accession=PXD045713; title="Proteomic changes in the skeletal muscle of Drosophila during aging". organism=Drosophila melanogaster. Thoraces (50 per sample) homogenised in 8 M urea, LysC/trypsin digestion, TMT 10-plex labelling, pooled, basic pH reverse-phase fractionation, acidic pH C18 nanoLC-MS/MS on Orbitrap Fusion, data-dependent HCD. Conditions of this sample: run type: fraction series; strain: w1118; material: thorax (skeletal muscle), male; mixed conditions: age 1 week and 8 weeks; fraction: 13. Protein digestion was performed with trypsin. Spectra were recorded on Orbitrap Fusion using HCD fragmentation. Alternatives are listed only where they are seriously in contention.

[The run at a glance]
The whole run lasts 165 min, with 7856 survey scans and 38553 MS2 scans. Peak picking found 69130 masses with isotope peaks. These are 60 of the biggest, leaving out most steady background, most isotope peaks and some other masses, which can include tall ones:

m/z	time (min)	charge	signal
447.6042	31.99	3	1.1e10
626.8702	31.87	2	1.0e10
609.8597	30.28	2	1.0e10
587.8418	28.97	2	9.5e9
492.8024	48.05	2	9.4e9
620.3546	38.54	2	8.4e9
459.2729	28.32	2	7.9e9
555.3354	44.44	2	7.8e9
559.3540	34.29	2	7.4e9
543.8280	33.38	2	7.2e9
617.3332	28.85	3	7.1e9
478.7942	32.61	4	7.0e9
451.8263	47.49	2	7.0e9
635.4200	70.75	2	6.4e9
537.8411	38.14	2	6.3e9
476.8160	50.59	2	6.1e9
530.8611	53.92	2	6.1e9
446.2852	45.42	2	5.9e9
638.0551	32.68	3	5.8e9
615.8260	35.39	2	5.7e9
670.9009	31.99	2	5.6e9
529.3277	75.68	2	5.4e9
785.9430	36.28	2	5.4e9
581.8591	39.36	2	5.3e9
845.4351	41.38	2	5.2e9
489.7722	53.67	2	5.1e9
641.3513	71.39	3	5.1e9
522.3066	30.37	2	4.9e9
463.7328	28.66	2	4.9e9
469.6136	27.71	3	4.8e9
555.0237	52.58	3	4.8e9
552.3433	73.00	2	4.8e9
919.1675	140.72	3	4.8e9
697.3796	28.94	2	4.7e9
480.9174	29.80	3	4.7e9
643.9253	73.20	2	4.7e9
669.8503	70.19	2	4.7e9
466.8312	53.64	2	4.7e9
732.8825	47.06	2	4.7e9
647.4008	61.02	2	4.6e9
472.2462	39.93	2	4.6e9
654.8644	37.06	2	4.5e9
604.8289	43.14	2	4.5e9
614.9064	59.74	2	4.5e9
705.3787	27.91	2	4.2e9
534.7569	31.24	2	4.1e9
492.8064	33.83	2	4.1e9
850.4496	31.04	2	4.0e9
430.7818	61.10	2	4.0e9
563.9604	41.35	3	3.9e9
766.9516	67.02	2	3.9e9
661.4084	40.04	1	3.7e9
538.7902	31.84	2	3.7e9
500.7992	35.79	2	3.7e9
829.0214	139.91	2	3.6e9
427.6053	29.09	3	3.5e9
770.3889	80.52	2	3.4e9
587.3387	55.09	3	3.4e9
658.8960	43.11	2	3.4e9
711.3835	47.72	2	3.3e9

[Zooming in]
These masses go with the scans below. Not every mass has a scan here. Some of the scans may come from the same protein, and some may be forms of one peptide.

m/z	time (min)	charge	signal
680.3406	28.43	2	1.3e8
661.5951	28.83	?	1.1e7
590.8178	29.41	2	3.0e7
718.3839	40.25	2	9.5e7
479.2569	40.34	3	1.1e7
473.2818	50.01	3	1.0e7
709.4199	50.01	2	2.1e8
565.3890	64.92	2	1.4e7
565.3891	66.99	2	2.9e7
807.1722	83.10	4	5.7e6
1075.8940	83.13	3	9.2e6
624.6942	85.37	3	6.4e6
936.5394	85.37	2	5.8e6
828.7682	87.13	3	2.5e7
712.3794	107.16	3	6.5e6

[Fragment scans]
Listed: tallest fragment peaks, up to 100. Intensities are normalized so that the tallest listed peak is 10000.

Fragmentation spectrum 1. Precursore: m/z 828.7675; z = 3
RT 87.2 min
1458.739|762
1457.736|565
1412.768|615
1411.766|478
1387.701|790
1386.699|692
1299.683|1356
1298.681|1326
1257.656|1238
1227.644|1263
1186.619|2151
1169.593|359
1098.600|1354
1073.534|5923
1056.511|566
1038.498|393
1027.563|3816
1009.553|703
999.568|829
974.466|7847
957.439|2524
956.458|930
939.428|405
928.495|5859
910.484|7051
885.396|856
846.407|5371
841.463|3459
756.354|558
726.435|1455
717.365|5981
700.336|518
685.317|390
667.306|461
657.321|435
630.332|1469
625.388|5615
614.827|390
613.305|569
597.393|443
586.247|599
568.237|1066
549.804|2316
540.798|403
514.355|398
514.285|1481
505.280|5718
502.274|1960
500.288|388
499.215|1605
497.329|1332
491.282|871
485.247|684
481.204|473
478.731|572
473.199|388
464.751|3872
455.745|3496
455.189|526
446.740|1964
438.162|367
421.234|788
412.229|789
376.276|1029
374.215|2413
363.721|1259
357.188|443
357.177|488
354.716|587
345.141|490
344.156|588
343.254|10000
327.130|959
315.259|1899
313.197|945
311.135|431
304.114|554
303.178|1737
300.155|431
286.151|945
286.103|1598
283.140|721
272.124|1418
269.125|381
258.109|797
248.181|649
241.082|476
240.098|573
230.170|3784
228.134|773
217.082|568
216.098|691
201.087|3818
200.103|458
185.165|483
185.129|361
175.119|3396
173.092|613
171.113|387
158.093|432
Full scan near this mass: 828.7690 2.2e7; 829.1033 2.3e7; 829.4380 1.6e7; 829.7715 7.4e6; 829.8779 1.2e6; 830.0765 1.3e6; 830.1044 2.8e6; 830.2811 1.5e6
Fragment ions:
175.119  y1
303.178  y2
374.215  y3
502.274  y4
630.332  y5
717.365  y6
846.407  y7
974.466  y8
1073.534  y9
1186.619  y10
1257.656  y11
1386.699  y12
1457.736  y13
343.254  b1
497.329  b3
625.388  b4
726.435  b5
841.463  b6
928.495  b7
1027.563  b8
1098.600  b9
1227.644  b10
1298.681  b11
1411.766  b12
158.093  y1-NH3
286.151  y2-NH3
357.188  y3-NH3
485.247  y4-NH3
613.305  y5-NH3
700.336  y6-NH3
956.458  y8-H2O
957.439  y8-NH3
478.731  y8-H2O++
1056.511  y9-NH3
1169.593  y10-NH3
910.484  b7-H2O
1009.553  b8-H2O
315.259  a1
597.393  a4
999.568  a8
171.113  int VA
173.092  int AE-CO
185.129  int AL
200.103  int QA
201.087  int AE
216.098  int SQ
217.082  int TD
228.134  int VQ
240.098  int QE-H2O
258.109  int QE
272.124  int AEA
283.140  int PGQ
286.103  int TDS-H2O
300.155  int VAE
304.114  int TDS
327.130  int QTD-H2O
344.156  int SQQ
345.141  int QTD
357.177  int VQE
473.199  int QESQ
499.215  int PGQTD
586.247  int PGQTDS
230.170  tag ion
1299.683  b11 iso1
1387.701  y12 iso1
1412.768  b12 iso1
1458.739  y13 iso1
Proposed sequence: [TMT6plex]-IPGQTDSVAEALVQESQQAQR, 99%
From: GH07340p (Dmel\CG7556, Q9VWL4)

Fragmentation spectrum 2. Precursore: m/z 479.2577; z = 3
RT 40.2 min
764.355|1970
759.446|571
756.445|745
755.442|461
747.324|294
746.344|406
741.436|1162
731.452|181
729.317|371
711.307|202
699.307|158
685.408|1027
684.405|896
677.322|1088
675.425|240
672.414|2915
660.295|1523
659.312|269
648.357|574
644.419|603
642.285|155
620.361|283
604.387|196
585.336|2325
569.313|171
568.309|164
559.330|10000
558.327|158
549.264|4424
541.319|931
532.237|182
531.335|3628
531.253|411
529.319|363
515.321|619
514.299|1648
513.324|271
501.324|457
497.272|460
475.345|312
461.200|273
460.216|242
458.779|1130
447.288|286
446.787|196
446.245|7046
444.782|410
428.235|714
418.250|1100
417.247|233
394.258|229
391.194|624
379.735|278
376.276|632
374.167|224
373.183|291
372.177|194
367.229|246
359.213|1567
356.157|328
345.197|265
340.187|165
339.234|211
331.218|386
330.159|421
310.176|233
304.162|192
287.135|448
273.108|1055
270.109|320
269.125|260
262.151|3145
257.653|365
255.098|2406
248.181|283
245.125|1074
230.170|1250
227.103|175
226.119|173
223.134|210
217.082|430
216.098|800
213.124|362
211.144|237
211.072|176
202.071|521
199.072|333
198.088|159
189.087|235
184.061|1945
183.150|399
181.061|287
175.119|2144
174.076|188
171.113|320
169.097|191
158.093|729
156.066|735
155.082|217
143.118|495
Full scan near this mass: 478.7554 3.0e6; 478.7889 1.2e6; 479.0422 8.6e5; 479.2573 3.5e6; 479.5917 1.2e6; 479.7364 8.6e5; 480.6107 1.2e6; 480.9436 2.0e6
Fragment ions:
175.119  y1
262.151  y2
391.194  y3
549.264  y5
677.322  y6
764.355  y7
359.213  b1
446.245  b2
559.330  b3
672.414  b4
759.446  b5
158.093  y1-NH3
245.125  y2-NH3
373.183  y3-H2O
374.167  y3-NH3
460.216  y4-H2O
461.200  y4-NH3
531.253  y5-H2O
532.237  y5-NH3
659.312  y6-H2O
660.295  y6-NH3
330.159  y6-H2O++
746.344  y7-H2O
747.324  y7-NH3
428.235  b2-H2O
541.319  b3-H2O
741.436  b5-H2O
331.218  a1
418.250  a2
531.335  a3
644.419  a4
731.452  a5
189.087  int SE-CO
198.088  int SQ-H2O
199.072  int SE-H2O
216.098  int SQ
217.082  int SE
269.125  int SQA-H2O
287.135  int SQA
230.170  tag ion
Proposed sequence: [TMT6plex]-ESLLSQASESR, 99%
From: Microtubule-associated protein futsch (futsch, Q9W596)

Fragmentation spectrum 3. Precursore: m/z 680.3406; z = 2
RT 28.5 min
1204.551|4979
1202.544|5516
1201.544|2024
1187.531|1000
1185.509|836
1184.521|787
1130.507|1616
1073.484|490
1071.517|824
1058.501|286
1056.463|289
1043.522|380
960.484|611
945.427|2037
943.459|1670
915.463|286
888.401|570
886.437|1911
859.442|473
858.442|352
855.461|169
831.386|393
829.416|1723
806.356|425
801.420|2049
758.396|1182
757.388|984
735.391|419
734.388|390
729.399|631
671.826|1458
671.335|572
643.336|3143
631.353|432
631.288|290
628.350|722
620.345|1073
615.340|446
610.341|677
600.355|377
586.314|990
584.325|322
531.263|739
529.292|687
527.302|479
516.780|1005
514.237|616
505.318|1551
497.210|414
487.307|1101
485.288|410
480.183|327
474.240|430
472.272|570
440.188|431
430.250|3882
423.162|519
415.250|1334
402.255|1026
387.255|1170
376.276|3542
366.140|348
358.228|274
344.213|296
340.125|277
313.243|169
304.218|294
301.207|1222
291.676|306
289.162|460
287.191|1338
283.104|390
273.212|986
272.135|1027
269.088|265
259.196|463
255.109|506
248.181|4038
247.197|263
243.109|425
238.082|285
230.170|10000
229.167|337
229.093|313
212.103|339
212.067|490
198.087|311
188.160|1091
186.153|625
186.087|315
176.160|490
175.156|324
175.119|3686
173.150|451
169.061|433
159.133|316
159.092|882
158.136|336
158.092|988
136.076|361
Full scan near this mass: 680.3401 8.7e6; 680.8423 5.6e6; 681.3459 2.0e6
Fragment ions:
175.119  y1
289.162  y2
474.240  y4
531.263  y5
831.386  y8
888.401  y9
945.427  y10
1073.484  y11
287.191  b1
415.250  b2
472.272  b3
529.292  b4
586.314  b5
643.336  b6
829.416  b7
886.437  b8
943.459  b9
1071.517  b10
158.092  y1-NH3
272.135  y2-NH3
514.237  y5-NH3
1056.463  y11-NH3
259.196  a1
387.255  a2
615.340  a6
801.420  a7
858.442  a8
915.463  a9
1043.522  a10
671.335  prec-H2O++
671.826  prec-NH3++
229.093  int GGGG
243.109  int QGG
159.092  imm(W)
230.170  tag ion
Proposed sequence: [TMT6plex]-GQGGGGWGGQNR, 99%
From: Heterogeneous nuclear ribonucleoprotein 87F (Hrb87F, P48810)

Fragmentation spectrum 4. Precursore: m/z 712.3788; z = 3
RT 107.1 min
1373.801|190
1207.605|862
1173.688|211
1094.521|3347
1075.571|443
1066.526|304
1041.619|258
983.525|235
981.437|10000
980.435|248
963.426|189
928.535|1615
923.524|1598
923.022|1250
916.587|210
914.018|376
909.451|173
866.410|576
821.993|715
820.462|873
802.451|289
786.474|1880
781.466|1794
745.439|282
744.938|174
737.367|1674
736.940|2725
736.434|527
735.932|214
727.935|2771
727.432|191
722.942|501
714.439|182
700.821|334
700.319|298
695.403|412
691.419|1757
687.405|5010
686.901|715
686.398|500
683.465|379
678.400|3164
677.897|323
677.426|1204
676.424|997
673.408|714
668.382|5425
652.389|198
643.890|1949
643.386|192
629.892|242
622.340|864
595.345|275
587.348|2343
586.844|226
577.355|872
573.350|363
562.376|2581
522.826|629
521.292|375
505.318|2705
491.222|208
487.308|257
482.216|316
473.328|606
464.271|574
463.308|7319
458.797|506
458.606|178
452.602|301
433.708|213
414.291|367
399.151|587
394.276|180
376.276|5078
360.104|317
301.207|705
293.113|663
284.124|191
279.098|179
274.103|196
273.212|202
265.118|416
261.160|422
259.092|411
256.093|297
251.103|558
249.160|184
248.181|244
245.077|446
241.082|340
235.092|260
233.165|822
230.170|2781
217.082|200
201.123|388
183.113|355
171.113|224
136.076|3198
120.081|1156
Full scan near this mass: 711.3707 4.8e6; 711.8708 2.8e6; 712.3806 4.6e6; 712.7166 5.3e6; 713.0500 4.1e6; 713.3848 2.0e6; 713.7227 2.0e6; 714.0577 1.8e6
Fragment ions:
376.276  y1
505.318  y2
668.382  y3
781.466  y4
928.535  y5
1041.619  y6
301.207  b1
464.271  b2
521.292  b3
622.340  b4
737.367  b5
866.410  b6
981.437  b7
1094.521  b8
1207.605  b9
487.308  y2-H2O
909.451  y13-NH3++
963.426  b7-H2O
273.212  a1
1066.526  a8
256.093  int GTD-H2O
274.103  int GTD
360.104  int DED
120.081  imm(F)
136.076  imm(Y)
230.170  tag ion
Proposed sequence: [TMT6plex]-AYGTDEDIIFIYEK[TMT6plex], 99%
From: IP14353p (CG13760-RB, C6TP49)

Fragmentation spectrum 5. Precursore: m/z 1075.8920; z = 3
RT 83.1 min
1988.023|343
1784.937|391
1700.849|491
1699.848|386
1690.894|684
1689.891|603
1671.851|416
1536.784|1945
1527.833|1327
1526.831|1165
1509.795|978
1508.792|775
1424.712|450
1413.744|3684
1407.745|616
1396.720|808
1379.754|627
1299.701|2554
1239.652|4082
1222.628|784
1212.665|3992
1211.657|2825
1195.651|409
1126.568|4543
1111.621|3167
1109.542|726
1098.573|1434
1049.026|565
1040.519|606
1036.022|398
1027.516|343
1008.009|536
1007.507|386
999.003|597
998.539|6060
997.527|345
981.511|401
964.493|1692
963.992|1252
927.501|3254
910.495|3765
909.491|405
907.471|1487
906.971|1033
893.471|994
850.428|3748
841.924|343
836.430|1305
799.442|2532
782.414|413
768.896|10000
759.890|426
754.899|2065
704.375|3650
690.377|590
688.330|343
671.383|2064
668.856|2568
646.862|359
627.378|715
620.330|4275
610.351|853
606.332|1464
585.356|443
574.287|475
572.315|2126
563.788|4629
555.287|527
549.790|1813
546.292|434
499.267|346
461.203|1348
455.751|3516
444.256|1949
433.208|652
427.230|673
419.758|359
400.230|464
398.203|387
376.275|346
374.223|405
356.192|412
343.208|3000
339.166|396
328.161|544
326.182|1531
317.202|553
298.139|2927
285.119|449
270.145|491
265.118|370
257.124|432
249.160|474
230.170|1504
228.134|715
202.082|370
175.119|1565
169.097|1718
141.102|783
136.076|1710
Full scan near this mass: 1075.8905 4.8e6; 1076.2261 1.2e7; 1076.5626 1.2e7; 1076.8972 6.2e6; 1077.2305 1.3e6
Fragment ions:
175.119  y1
343.208  y3
444.256  y4
572.315  y5
671.383  y6
799.442  y7
927.501  y8
998.539  y9
1111.621  y10
1212.665  y11
1299.701  y12
1413.744  y13
1526.831  y14
1689.891  y15
317.202  b1
374.223  b2
627.378  b4
910.495  b7
455.751  b7++
997.527  b8
499.267  b8++
1126.568  b9
563.788  b9++
1239.652  b10
620.330  b10++
668.856  b11++
1407.745  b12
704.375  b12++
1536.784  b13
768.896  b13++
1699.848  b14
850.428  b14++
906.971  b15++
963.992  b16++
1007.507  b17++
326.182  y3-NH3
427.230  y4-NH3
555.287  y5-NH3
782.414  y7-NH3
909.491  y8-H2O
981.511  y9-NH3
1195.651  y11-NH3
1396.720  y13-NH3
1509.795  y14-NH3
610.351  b4-NH3
893.471  b7-NH3
1109.542  b9-NH3
1222.628  b10-NH3
759.890  b13-H2O++
999.003  b17-NH3++
1049.026  b18-H2O++
1098.573  a9
1211.657  a10
1379.754  a12
1508.792  a13
1671.851  a14
141.102  int PA-CO
169.097  int PA
202.082  int NS
228.134  int LN
257.124  int QQ
270.145  int TPA
298.139  int PAE
328.161  int AQQ
356.192  int QQV
398.203  int QTPA
461.203  int PAEY
574.287  int PAEYL
688.330  int PAEYLN
136.076  imm(Y)
230.170  tag ion
907.471  b15++ iso1
964.493  b16++ iso1
1008.009  b17++ iso1
1527.833  y14 iso1
1690.894  y15 iso1
1700.849  b14 iso1
Proposed sequence: [TMT6plex]-SGPRPADSELPAEYLNSTLAQQVQTPAR, 99%
From: Hepatocyte growth factor-regulated tyrosine kinase substrate (Hrs, Q960X8)

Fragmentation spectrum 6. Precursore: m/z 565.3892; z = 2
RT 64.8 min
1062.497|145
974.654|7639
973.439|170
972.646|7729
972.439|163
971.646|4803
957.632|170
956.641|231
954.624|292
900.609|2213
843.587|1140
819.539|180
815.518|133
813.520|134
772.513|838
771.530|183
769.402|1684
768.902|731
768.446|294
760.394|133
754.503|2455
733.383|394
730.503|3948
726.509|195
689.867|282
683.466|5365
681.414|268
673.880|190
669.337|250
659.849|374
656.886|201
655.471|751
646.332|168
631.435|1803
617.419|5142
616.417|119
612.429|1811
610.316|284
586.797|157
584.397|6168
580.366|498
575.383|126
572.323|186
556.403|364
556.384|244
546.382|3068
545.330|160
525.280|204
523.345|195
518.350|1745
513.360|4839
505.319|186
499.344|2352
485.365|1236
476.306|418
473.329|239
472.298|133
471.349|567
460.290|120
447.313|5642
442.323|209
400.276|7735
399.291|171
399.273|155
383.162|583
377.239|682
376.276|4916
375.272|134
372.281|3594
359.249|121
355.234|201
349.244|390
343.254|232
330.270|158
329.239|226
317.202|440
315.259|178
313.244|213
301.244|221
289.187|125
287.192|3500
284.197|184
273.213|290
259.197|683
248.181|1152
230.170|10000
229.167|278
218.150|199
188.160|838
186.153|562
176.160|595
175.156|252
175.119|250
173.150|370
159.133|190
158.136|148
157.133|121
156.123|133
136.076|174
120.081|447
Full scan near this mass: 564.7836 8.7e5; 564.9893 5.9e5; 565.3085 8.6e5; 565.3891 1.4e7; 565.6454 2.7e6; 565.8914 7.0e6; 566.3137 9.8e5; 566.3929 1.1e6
Fragment ions:
376.276  y1
447.313  y2
546.382  y3
617.419  y4
730.503  y5
843.587  y6
287.192  b1
400.276  b2
513.360  b3
584.397  b4
683.466  b5
754.503  b6
359.249  y1-NH3
259.197  a1
372.281  a2
485.365  a3
556.403  a4
655.471  a5
726.509  a6
556.384  prec-H2O++
284.197  int IAV
355.234  int IAVA
230.170  tag ion
Proposed sequence: [TMT6plex]-GLIAVAK[TMT6plex], 99%
From: RE19263p (Dmel\CG11396, Q9VPB6)

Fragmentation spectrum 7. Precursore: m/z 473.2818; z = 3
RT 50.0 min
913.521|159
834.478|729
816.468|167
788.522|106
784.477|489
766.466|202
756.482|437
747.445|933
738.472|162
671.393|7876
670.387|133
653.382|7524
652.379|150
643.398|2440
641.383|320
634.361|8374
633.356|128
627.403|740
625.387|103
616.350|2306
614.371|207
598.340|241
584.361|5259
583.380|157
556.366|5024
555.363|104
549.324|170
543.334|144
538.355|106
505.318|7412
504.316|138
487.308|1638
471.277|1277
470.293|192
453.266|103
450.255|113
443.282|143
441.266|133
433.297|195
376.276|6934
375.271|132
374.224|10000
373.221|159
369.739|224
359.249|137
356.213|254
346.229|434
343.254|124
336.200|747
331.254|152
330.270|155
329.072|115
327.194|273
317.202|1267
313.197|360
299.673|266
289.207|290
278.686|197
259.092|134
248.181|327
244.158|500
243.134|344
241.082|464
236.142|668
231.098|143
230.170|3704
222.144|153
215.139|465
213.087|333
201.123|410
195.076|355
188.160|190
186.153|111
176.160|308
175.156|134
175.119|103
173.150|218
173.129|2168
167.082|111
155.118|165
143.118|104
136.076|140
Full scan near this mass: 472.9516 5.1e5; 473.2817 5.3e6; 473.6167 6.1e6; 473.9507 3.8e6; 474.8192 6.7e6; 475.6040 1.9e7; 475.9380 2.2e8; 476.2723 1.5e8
Fragment ions:
376.276  y1
505.318  y2
634.361  y3
747.445  y4
834.478  y5
317.202  b1
374.224  b2
471.277  b3
584.361  b4
671.393  b5
784.477  b6
913.521  b7
359.249  y1-NH3
487.308  y2-H2O
244.158  y2-H2O++
616.350  y3-H2O
816.468  y5-H2O
356.213  b2-H2O
453.266  b3-H2O
653.382  b5-H2O
766.466  b6-H2O
289.207  a1
346.229  a2
443.282  a3
556.366  a4
643.398  a5
756.482  a6
173.129  int IS-CO
201.123  int IS
215.139  int IE-CO
231.098  int EE-CO
241.082  int EE-H2O
243.134  int IE
259.092  int EE
230.170  tag ion
Proposed sequence: [TMT6plex]-SGPISIEEK[TMT6plex], 99%
From: Microtubule-associated protein futsch (futsch, Q9W596)

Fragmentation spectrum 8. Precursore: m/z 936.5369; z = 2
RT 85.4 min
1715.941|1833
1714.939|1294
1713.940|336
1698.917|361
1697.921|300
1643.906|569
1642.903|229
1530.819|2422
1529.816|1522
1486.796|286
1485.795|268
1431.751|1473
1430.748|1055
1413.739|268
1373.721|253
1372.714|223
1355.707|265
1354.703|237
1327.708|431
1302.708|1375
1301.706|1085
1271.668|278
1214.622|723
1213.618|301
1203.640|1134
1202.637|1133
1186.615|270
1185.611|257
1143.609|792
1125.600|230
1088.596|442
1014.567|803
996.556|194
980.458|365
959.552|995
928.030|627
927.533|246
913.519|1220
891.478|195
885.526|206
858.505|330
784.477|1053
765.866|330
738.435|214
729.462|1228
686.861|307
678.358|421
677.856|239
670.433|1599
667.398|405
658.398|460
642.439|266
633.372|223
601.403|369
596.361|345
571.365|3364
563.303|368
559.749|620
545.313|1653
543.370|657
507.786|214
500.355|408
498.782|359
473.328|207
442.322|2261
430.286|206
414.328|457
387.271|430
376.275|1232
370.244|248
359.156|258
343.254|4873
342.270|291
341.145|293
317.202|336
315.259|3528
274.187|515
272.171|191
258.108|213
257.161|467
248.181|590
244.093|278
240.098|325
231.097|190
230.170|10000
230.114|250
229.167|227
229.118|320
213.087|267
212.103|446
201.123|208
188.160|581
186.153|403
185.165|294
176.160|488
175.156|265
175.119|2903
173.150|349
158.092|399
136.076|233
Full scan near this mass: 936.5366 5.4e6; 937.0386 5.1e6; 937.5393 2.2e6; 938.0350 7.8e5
Fragment ions:
175.119  y1
274.187  y2
387.271  y3
500.355  y4
601.403  y5
729.462  y6
858.505  y7
959.552  y8
1088.596  y9
1202.637  y10
1301.706  y11
1430.748  y12
1529.816  y13
343.254  b1
442.322  b2
571.365  b3
670.433  b4
784.477  b5
913.519  b6
1014.567  b7
1143.609  b8
1271.668  b9
1372.714  b10
1485.795  b11
158.092  y1-NH3
257.161  y2-NH3
370.244  y3-NH3
1185.611  y10-NH3
996.556  b7-H2O
1125.600  b8-H2O
1354.703  b10-H2O
315.259  a1
414.328  a2
543.370  a3
642.439  a4
885.526  a6
927.533  prec-H2O++
928.030  prec-NH3++
201.123  int VE-CO
212.103  int QT-H2O
213.087  int ET-H2O
229.118  int VE
230.114  int QT
231.097  int ET
240.098  int EQ-H2O
244.093  int NE
258.108  int EQ
341.145  int TEQ-H2O
359.156  int TEQ
230.170  tag ion
1186.615  y10-NH3 iso1
1203.640  y10 iso1
1302.708  y11 iso1
1355.707  b10-H2O iso1
1373.721  b10 iso1
1431.751  y12 iso1
1486.796  b11 iso1
1530.819  y13 iso1
Proposed sequence: [TMT6plex]-IVEVNETEQTLLVR, 99%
From: Protein MBD-R2 (MBD-R2, Q9VGA4)

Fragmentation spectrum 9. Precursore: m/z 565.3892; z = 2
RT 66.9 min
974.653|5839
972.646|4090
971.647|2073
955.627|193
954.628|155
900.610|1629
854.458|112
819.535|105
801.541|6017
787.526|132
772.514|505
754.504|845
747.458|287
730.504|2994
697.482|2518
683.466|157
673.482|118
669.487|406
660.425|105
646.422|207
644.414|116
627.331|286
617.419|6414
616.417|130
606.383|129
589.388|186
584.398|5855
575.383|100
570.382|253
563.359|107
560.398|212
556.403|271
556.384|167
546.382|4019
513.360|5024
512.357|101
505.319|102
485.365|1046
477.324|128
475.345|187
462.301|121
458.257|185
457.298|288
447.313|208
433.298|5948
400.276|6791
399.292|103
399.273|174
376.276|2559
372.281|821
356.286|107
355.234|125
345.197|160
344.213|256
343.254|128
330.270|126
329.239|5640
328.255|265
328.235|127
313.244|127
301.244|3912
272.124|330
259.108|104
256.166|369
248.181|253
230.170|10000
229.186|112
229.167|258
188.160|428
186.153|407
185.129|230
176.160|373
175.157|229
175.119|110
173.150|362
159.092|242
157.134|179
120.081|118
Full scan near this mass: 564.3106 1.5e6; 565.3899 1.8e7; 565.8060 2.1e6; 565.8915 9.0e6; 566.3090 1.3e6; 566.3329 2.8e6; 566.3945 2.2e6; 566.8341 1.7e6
Same precursor as scan 6, but 2 min later. The peaks in common include that scan's b4, b5, b6, y1, y2, y3, y4 and y5.
Fragment ions:
376.276  y1
447.313  y2
546.382  y3
617.419  y4
730.504  y5
400.276  b2
513.360  b3
584.398  b4
683.466  b5
754.504  b6
372.281  a2
485.365  a3
556.403  a4
556.384  prec-H2O++
355.234  int IAVA
230.170  tag ion
Proposed sequence: [TMT6plex]-GLIAVAK[TMT6plex], 90%
From: RE19263p (Dmel\CG11396, Q9VPB6)

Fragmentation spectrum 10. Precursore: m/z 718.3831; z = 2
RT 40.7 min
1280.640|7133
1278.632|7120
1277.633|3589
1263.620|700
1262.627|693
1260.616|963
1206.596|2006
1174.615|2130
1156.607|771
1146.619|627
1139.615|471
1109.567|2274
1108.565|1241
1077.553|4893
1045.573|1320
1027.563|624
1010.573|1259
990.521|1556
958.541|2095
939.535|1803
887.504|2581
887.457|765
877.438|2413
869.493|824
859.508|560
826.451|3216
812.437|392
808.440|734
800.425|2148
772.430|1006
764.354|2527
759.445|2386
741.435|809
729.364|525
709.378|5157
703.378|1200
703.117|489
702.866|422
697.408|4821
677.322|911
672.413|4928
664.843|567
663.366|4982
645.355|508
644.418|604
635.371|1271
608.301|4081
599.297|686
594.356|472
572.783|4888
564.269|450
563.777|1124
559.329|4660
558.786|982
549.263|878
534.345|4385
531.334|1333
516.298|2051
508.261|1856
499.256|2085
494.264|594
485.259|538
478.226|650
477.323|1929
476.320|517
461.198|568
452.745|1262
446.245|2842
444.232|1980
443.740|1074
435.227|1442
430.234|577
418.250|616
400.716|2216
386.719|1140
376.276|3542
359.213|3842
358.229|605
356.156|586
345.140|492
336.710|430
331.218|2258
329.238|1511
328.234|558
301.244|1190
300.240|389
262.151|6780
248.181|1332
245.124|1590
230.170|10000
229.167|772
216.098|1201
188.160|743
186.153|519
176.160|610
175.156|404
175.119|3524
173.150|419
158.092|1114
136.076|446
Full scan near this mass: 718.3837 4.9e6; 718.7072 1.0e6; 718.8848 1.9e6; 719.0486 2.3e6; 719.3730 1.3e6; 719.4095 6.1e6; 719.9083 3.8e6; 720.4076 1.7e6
The same neutral mass as scan 2, in a different charge state and at about the same time. Shared peaks include scan 2's b3, b4, b5, y1, y2, y5, y6 and y7.
Fragment ions:
175.119  y1
262.151  y2
478.226  y4
549.263  y5
677.322  y6
764.354  y7
877.438  y8
990.521  y9
1077.553  y10
359.213  b1
446.245  b2
559.329  b3
672.413  b4
759.445  b5
887.504  b6
958.541  b7
1045.573  b8
1174.615  b9
158.092  y1-NH3
245.124  y2-NH3
461.198  y4-NH3
741.435  b5-H2O
869.493  b6-H2O
1027.563  b8-H2O
1156.607  b9-H2O
331.218  a1
418.250  a2
531.334  a3
644.418  a4
859.508  a6
1146.619  a9
709.378  prec-H2O++
230.170  tag ion
Proposed sequence: [TMT6plex]-ESLLSQASESR, 99%
From: Microtubule-associated protein futsch (futsch, Q9W596)

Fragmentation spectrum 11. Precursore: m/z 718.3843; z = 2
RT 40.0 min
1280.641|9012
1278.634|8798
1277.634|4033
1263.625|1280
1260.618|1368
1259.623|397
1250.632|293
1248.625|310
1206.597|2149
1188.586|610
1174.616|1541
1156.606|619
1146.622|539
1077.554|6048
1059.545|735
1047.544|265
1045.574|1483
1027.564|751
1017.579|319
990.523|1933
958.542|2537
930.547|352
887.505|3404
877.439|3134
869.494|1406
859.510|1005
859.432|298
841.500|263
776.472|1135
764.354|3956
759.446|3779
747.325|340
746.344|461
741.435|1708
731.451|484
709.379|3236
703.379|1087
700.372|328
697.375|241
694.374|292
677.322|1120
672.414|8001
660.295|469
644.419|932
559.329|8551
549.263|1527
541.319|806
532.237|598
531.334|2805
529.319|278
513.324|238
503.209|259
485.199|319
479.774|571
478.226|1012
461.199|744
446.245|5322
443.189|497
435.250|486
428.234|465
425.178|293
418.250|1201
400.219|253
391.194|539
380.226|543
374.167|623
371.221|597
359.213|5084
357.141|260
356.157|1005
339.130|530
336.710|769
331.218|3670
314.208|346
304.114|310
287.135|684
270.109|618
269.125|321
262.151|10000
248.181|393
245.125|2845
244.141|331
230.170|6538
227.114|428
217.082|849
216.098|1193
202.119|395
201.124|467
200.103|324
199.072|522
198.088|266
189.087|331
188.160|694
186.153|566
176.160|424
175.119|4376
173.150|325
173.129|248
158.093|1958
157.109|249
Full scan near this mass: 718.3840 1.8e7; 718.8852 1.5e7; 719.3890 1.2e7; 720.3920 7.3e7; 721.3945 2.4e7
Same precursor as scan 10. Shared peaks include scan 10's y2, y4, y5, y6, y7, y8, y9 and y10.
Fragment ions:
175.119  y1
262.151  y2
391.194  y3
478.226  y4
549.263  y5
677.322  y6
764.354  y7
877.439  y8
990.523  y9
1077.554  y10
359.213  b1
446.245  b2
559.329  b3
672.414  b4
759.446  b5
887.505  b6
958.542  b7
1045.574  b8
1174.616  b9
157.109  y1-H2O
158.093  y1-NH3
244.141  y2-H2O
245.125  y2-NH3
374.167  y3-NH3
461.199  y4-NH3
532.237  y5-NH3
660.295  y6-NH3
746.344  y7-H2O
747.325  y7-NH3
859.432  y8-H2O
1059.545  y10-H2O
428.234  b2-H2O
541.319  b3-H2O
741.435  b5-H2O
869.494  b6-H2O
1027.564  b8-H2O
1156.606  b9-H2O
331.218  a1
418.250  a2
531.334  a3
644.419  a4
731.451  a5
859.510  a6
930.547  a7
1017.579  a8
1146.622  a9
709.379  prec-H2O++
173.129  int SL-CO
189.087  int SE-CO
198.088  int SQ-H2O
199.072  int SE-H2O
200.103  int QA
201.124  int SL
216.098  int SQ
217.082  int SE
269.125  int SQA-H2O
287.135  int SQA
304.114  int SES
314.208  int SLL
400.219  int LSQA
230.170  tag ion
Proposed sequence: [TMT6plex]-ESLLSQASESR, 99%
From: Microtubule-associated protein futsch (futsch, Q9W596)

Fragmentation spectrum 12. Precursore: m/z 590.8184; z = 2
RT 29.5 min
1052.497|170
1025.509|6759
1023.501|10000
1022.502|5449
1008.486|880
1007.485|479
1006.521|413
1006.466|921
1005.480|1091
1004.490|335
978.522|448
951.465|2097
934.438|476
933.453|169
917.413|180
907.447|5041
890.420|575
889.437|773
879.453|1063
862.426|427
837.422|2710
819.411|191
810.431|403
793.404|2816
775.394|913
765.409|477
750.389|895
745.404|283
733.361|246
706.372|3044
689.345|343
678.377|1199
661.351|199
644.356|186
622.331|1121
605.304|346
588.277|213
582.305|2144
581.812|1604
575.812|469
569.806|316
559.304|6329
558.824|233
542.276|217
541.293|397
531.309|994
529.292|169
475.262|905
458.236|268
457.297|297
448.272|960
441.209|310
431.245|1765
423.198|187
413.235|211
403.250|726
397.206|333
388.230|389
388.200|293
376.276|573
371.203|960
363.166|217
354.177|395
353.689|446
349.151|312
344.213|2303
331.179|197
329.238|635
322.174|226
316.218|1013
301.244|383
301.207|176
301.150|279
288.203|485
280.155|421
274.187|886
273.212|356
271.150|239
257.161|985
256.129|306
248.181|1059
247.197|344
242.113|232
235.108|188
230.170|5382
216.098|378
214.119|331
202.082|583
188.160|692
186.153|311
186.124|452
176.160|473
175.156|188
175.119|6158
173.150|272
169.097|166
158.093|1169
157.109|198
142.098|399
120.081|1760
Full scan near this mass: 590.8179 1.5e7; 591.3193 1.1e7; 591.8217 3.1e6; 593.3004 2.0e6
Fragment ions:
175.119  y1
274.187  y2
388.230  y3
475.262  y4
622.331  y5
750.389  y6
837.422  y7
344.213  b1
431.245  b2
559.304  b3
706.372  b4
793.404  b5
907.447  b6
1006.521  b7
157.109  y1-H2O
158.093  y1-NH3
257.161  y2-NH3
371.203  y3-NH3
458.236  y4-NH3
605.304  y5-NH3
733.361  y6-NH3
819.411  y7-H2O
413.235  b2-H2O
541.293  b3-H2O
542.276  b3-NH3
689.345  b4-NH3
775.394  b5-H2O
889.437  b6-H2O
890.420  b6-NH3
316.218  a1
403.250  a2
531.309  a3
678.377  a4
765.409  a5
879.453  a6
978.522  a7
581.812  prec-H2O++
582.305  prec-NH3++
186.124  int NV-CO
202.082  int SN
214.119  int NV
216.098  int SQ
235.108  int FS
301.150  int SNV
349.151  int FSN
363.166  int SQF
120.081  imm(F)
230.170  tag ion
Proposed sequence: [TMT6plex]-NSQFSNVR, 99%
From: Enhancer of mRNA-decapping protein 4 homolog (Ge-1, Q9VKK1)

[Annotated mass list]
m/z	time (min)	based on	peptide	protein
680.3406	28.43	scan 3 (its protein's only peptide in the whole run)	[TMT6plex]-GQGGGGWGGQNR	Hrb87F (rests on one peptide)
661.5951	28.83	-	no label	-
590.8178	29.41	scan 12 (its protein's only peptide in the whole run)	[TMT6plex]-NSQFSNVR	Ge-1 (rests on one peptide)
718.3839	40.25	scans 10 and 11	[TMT6plex]-ESLLSQASESR	futsch
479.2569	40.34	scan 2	[TMT6plex]-ESLLSQASESR	futsch
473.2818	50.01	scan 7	[TMT6plex]-SGPISIEEK[TMT6plex]	futsch
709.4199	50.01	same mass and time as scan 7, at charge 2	[TMT6plex]-SGPISIEEK[TMT6plex]	futsch
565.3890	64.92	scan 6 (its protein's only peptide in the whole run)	[TMT6plex]-GLIAVAK[TMT6plex]	RE19263p (Q9VPB6) (rests on one peptide)
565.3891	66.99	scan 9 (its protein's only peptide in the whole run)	[TMT6plex]-GLIAVAK[TMT6plex]	RE19263p (Q9VPB6) (rests on one peptide)
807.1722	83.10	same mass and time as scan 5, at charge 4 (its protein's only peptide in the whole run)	[TMT6plex]-SGPRPADSELPAEYLNSTLAQQVQTPAR	Hrs (rests on one peptide)
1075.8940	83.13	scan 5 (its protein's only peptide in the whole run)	[TMT6plex]-SGPRPADSELPAEYLNSTLAQQVQTPAR	Hrs (rests on one peptide)
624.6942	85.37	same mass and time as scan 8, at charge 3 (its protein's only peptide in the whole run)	[TMT6plex]-IVEVNETEQTLLVR	MBD-R2 (rests on one peptide)
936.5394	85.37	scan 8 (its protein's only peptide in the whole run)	[TMT6plex]-IVEVNETEQTLLVR	MBD-R2 (rests on one peptide)
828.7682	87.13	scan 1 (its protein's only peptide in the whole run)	[TMT6plex]-IPGQTDSVAEALVQESQQAQR	GH07340p (Q9VWL4) (rests on one peptide)
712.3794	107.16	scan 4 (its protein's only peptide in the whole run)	[TMT6plex]-AYGTDEDIIFIYEK[TMT6plex]	IP14353p (C6TP49) (rests on one peptide)

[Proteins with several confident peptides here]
- Scans 2, 7, 10 and 11: 2 peptides of Microtubule-associated protein futsch (futsch, Q9W596). These scans cover residues 4414-4422 and 4728-4738 of its 5495 residues.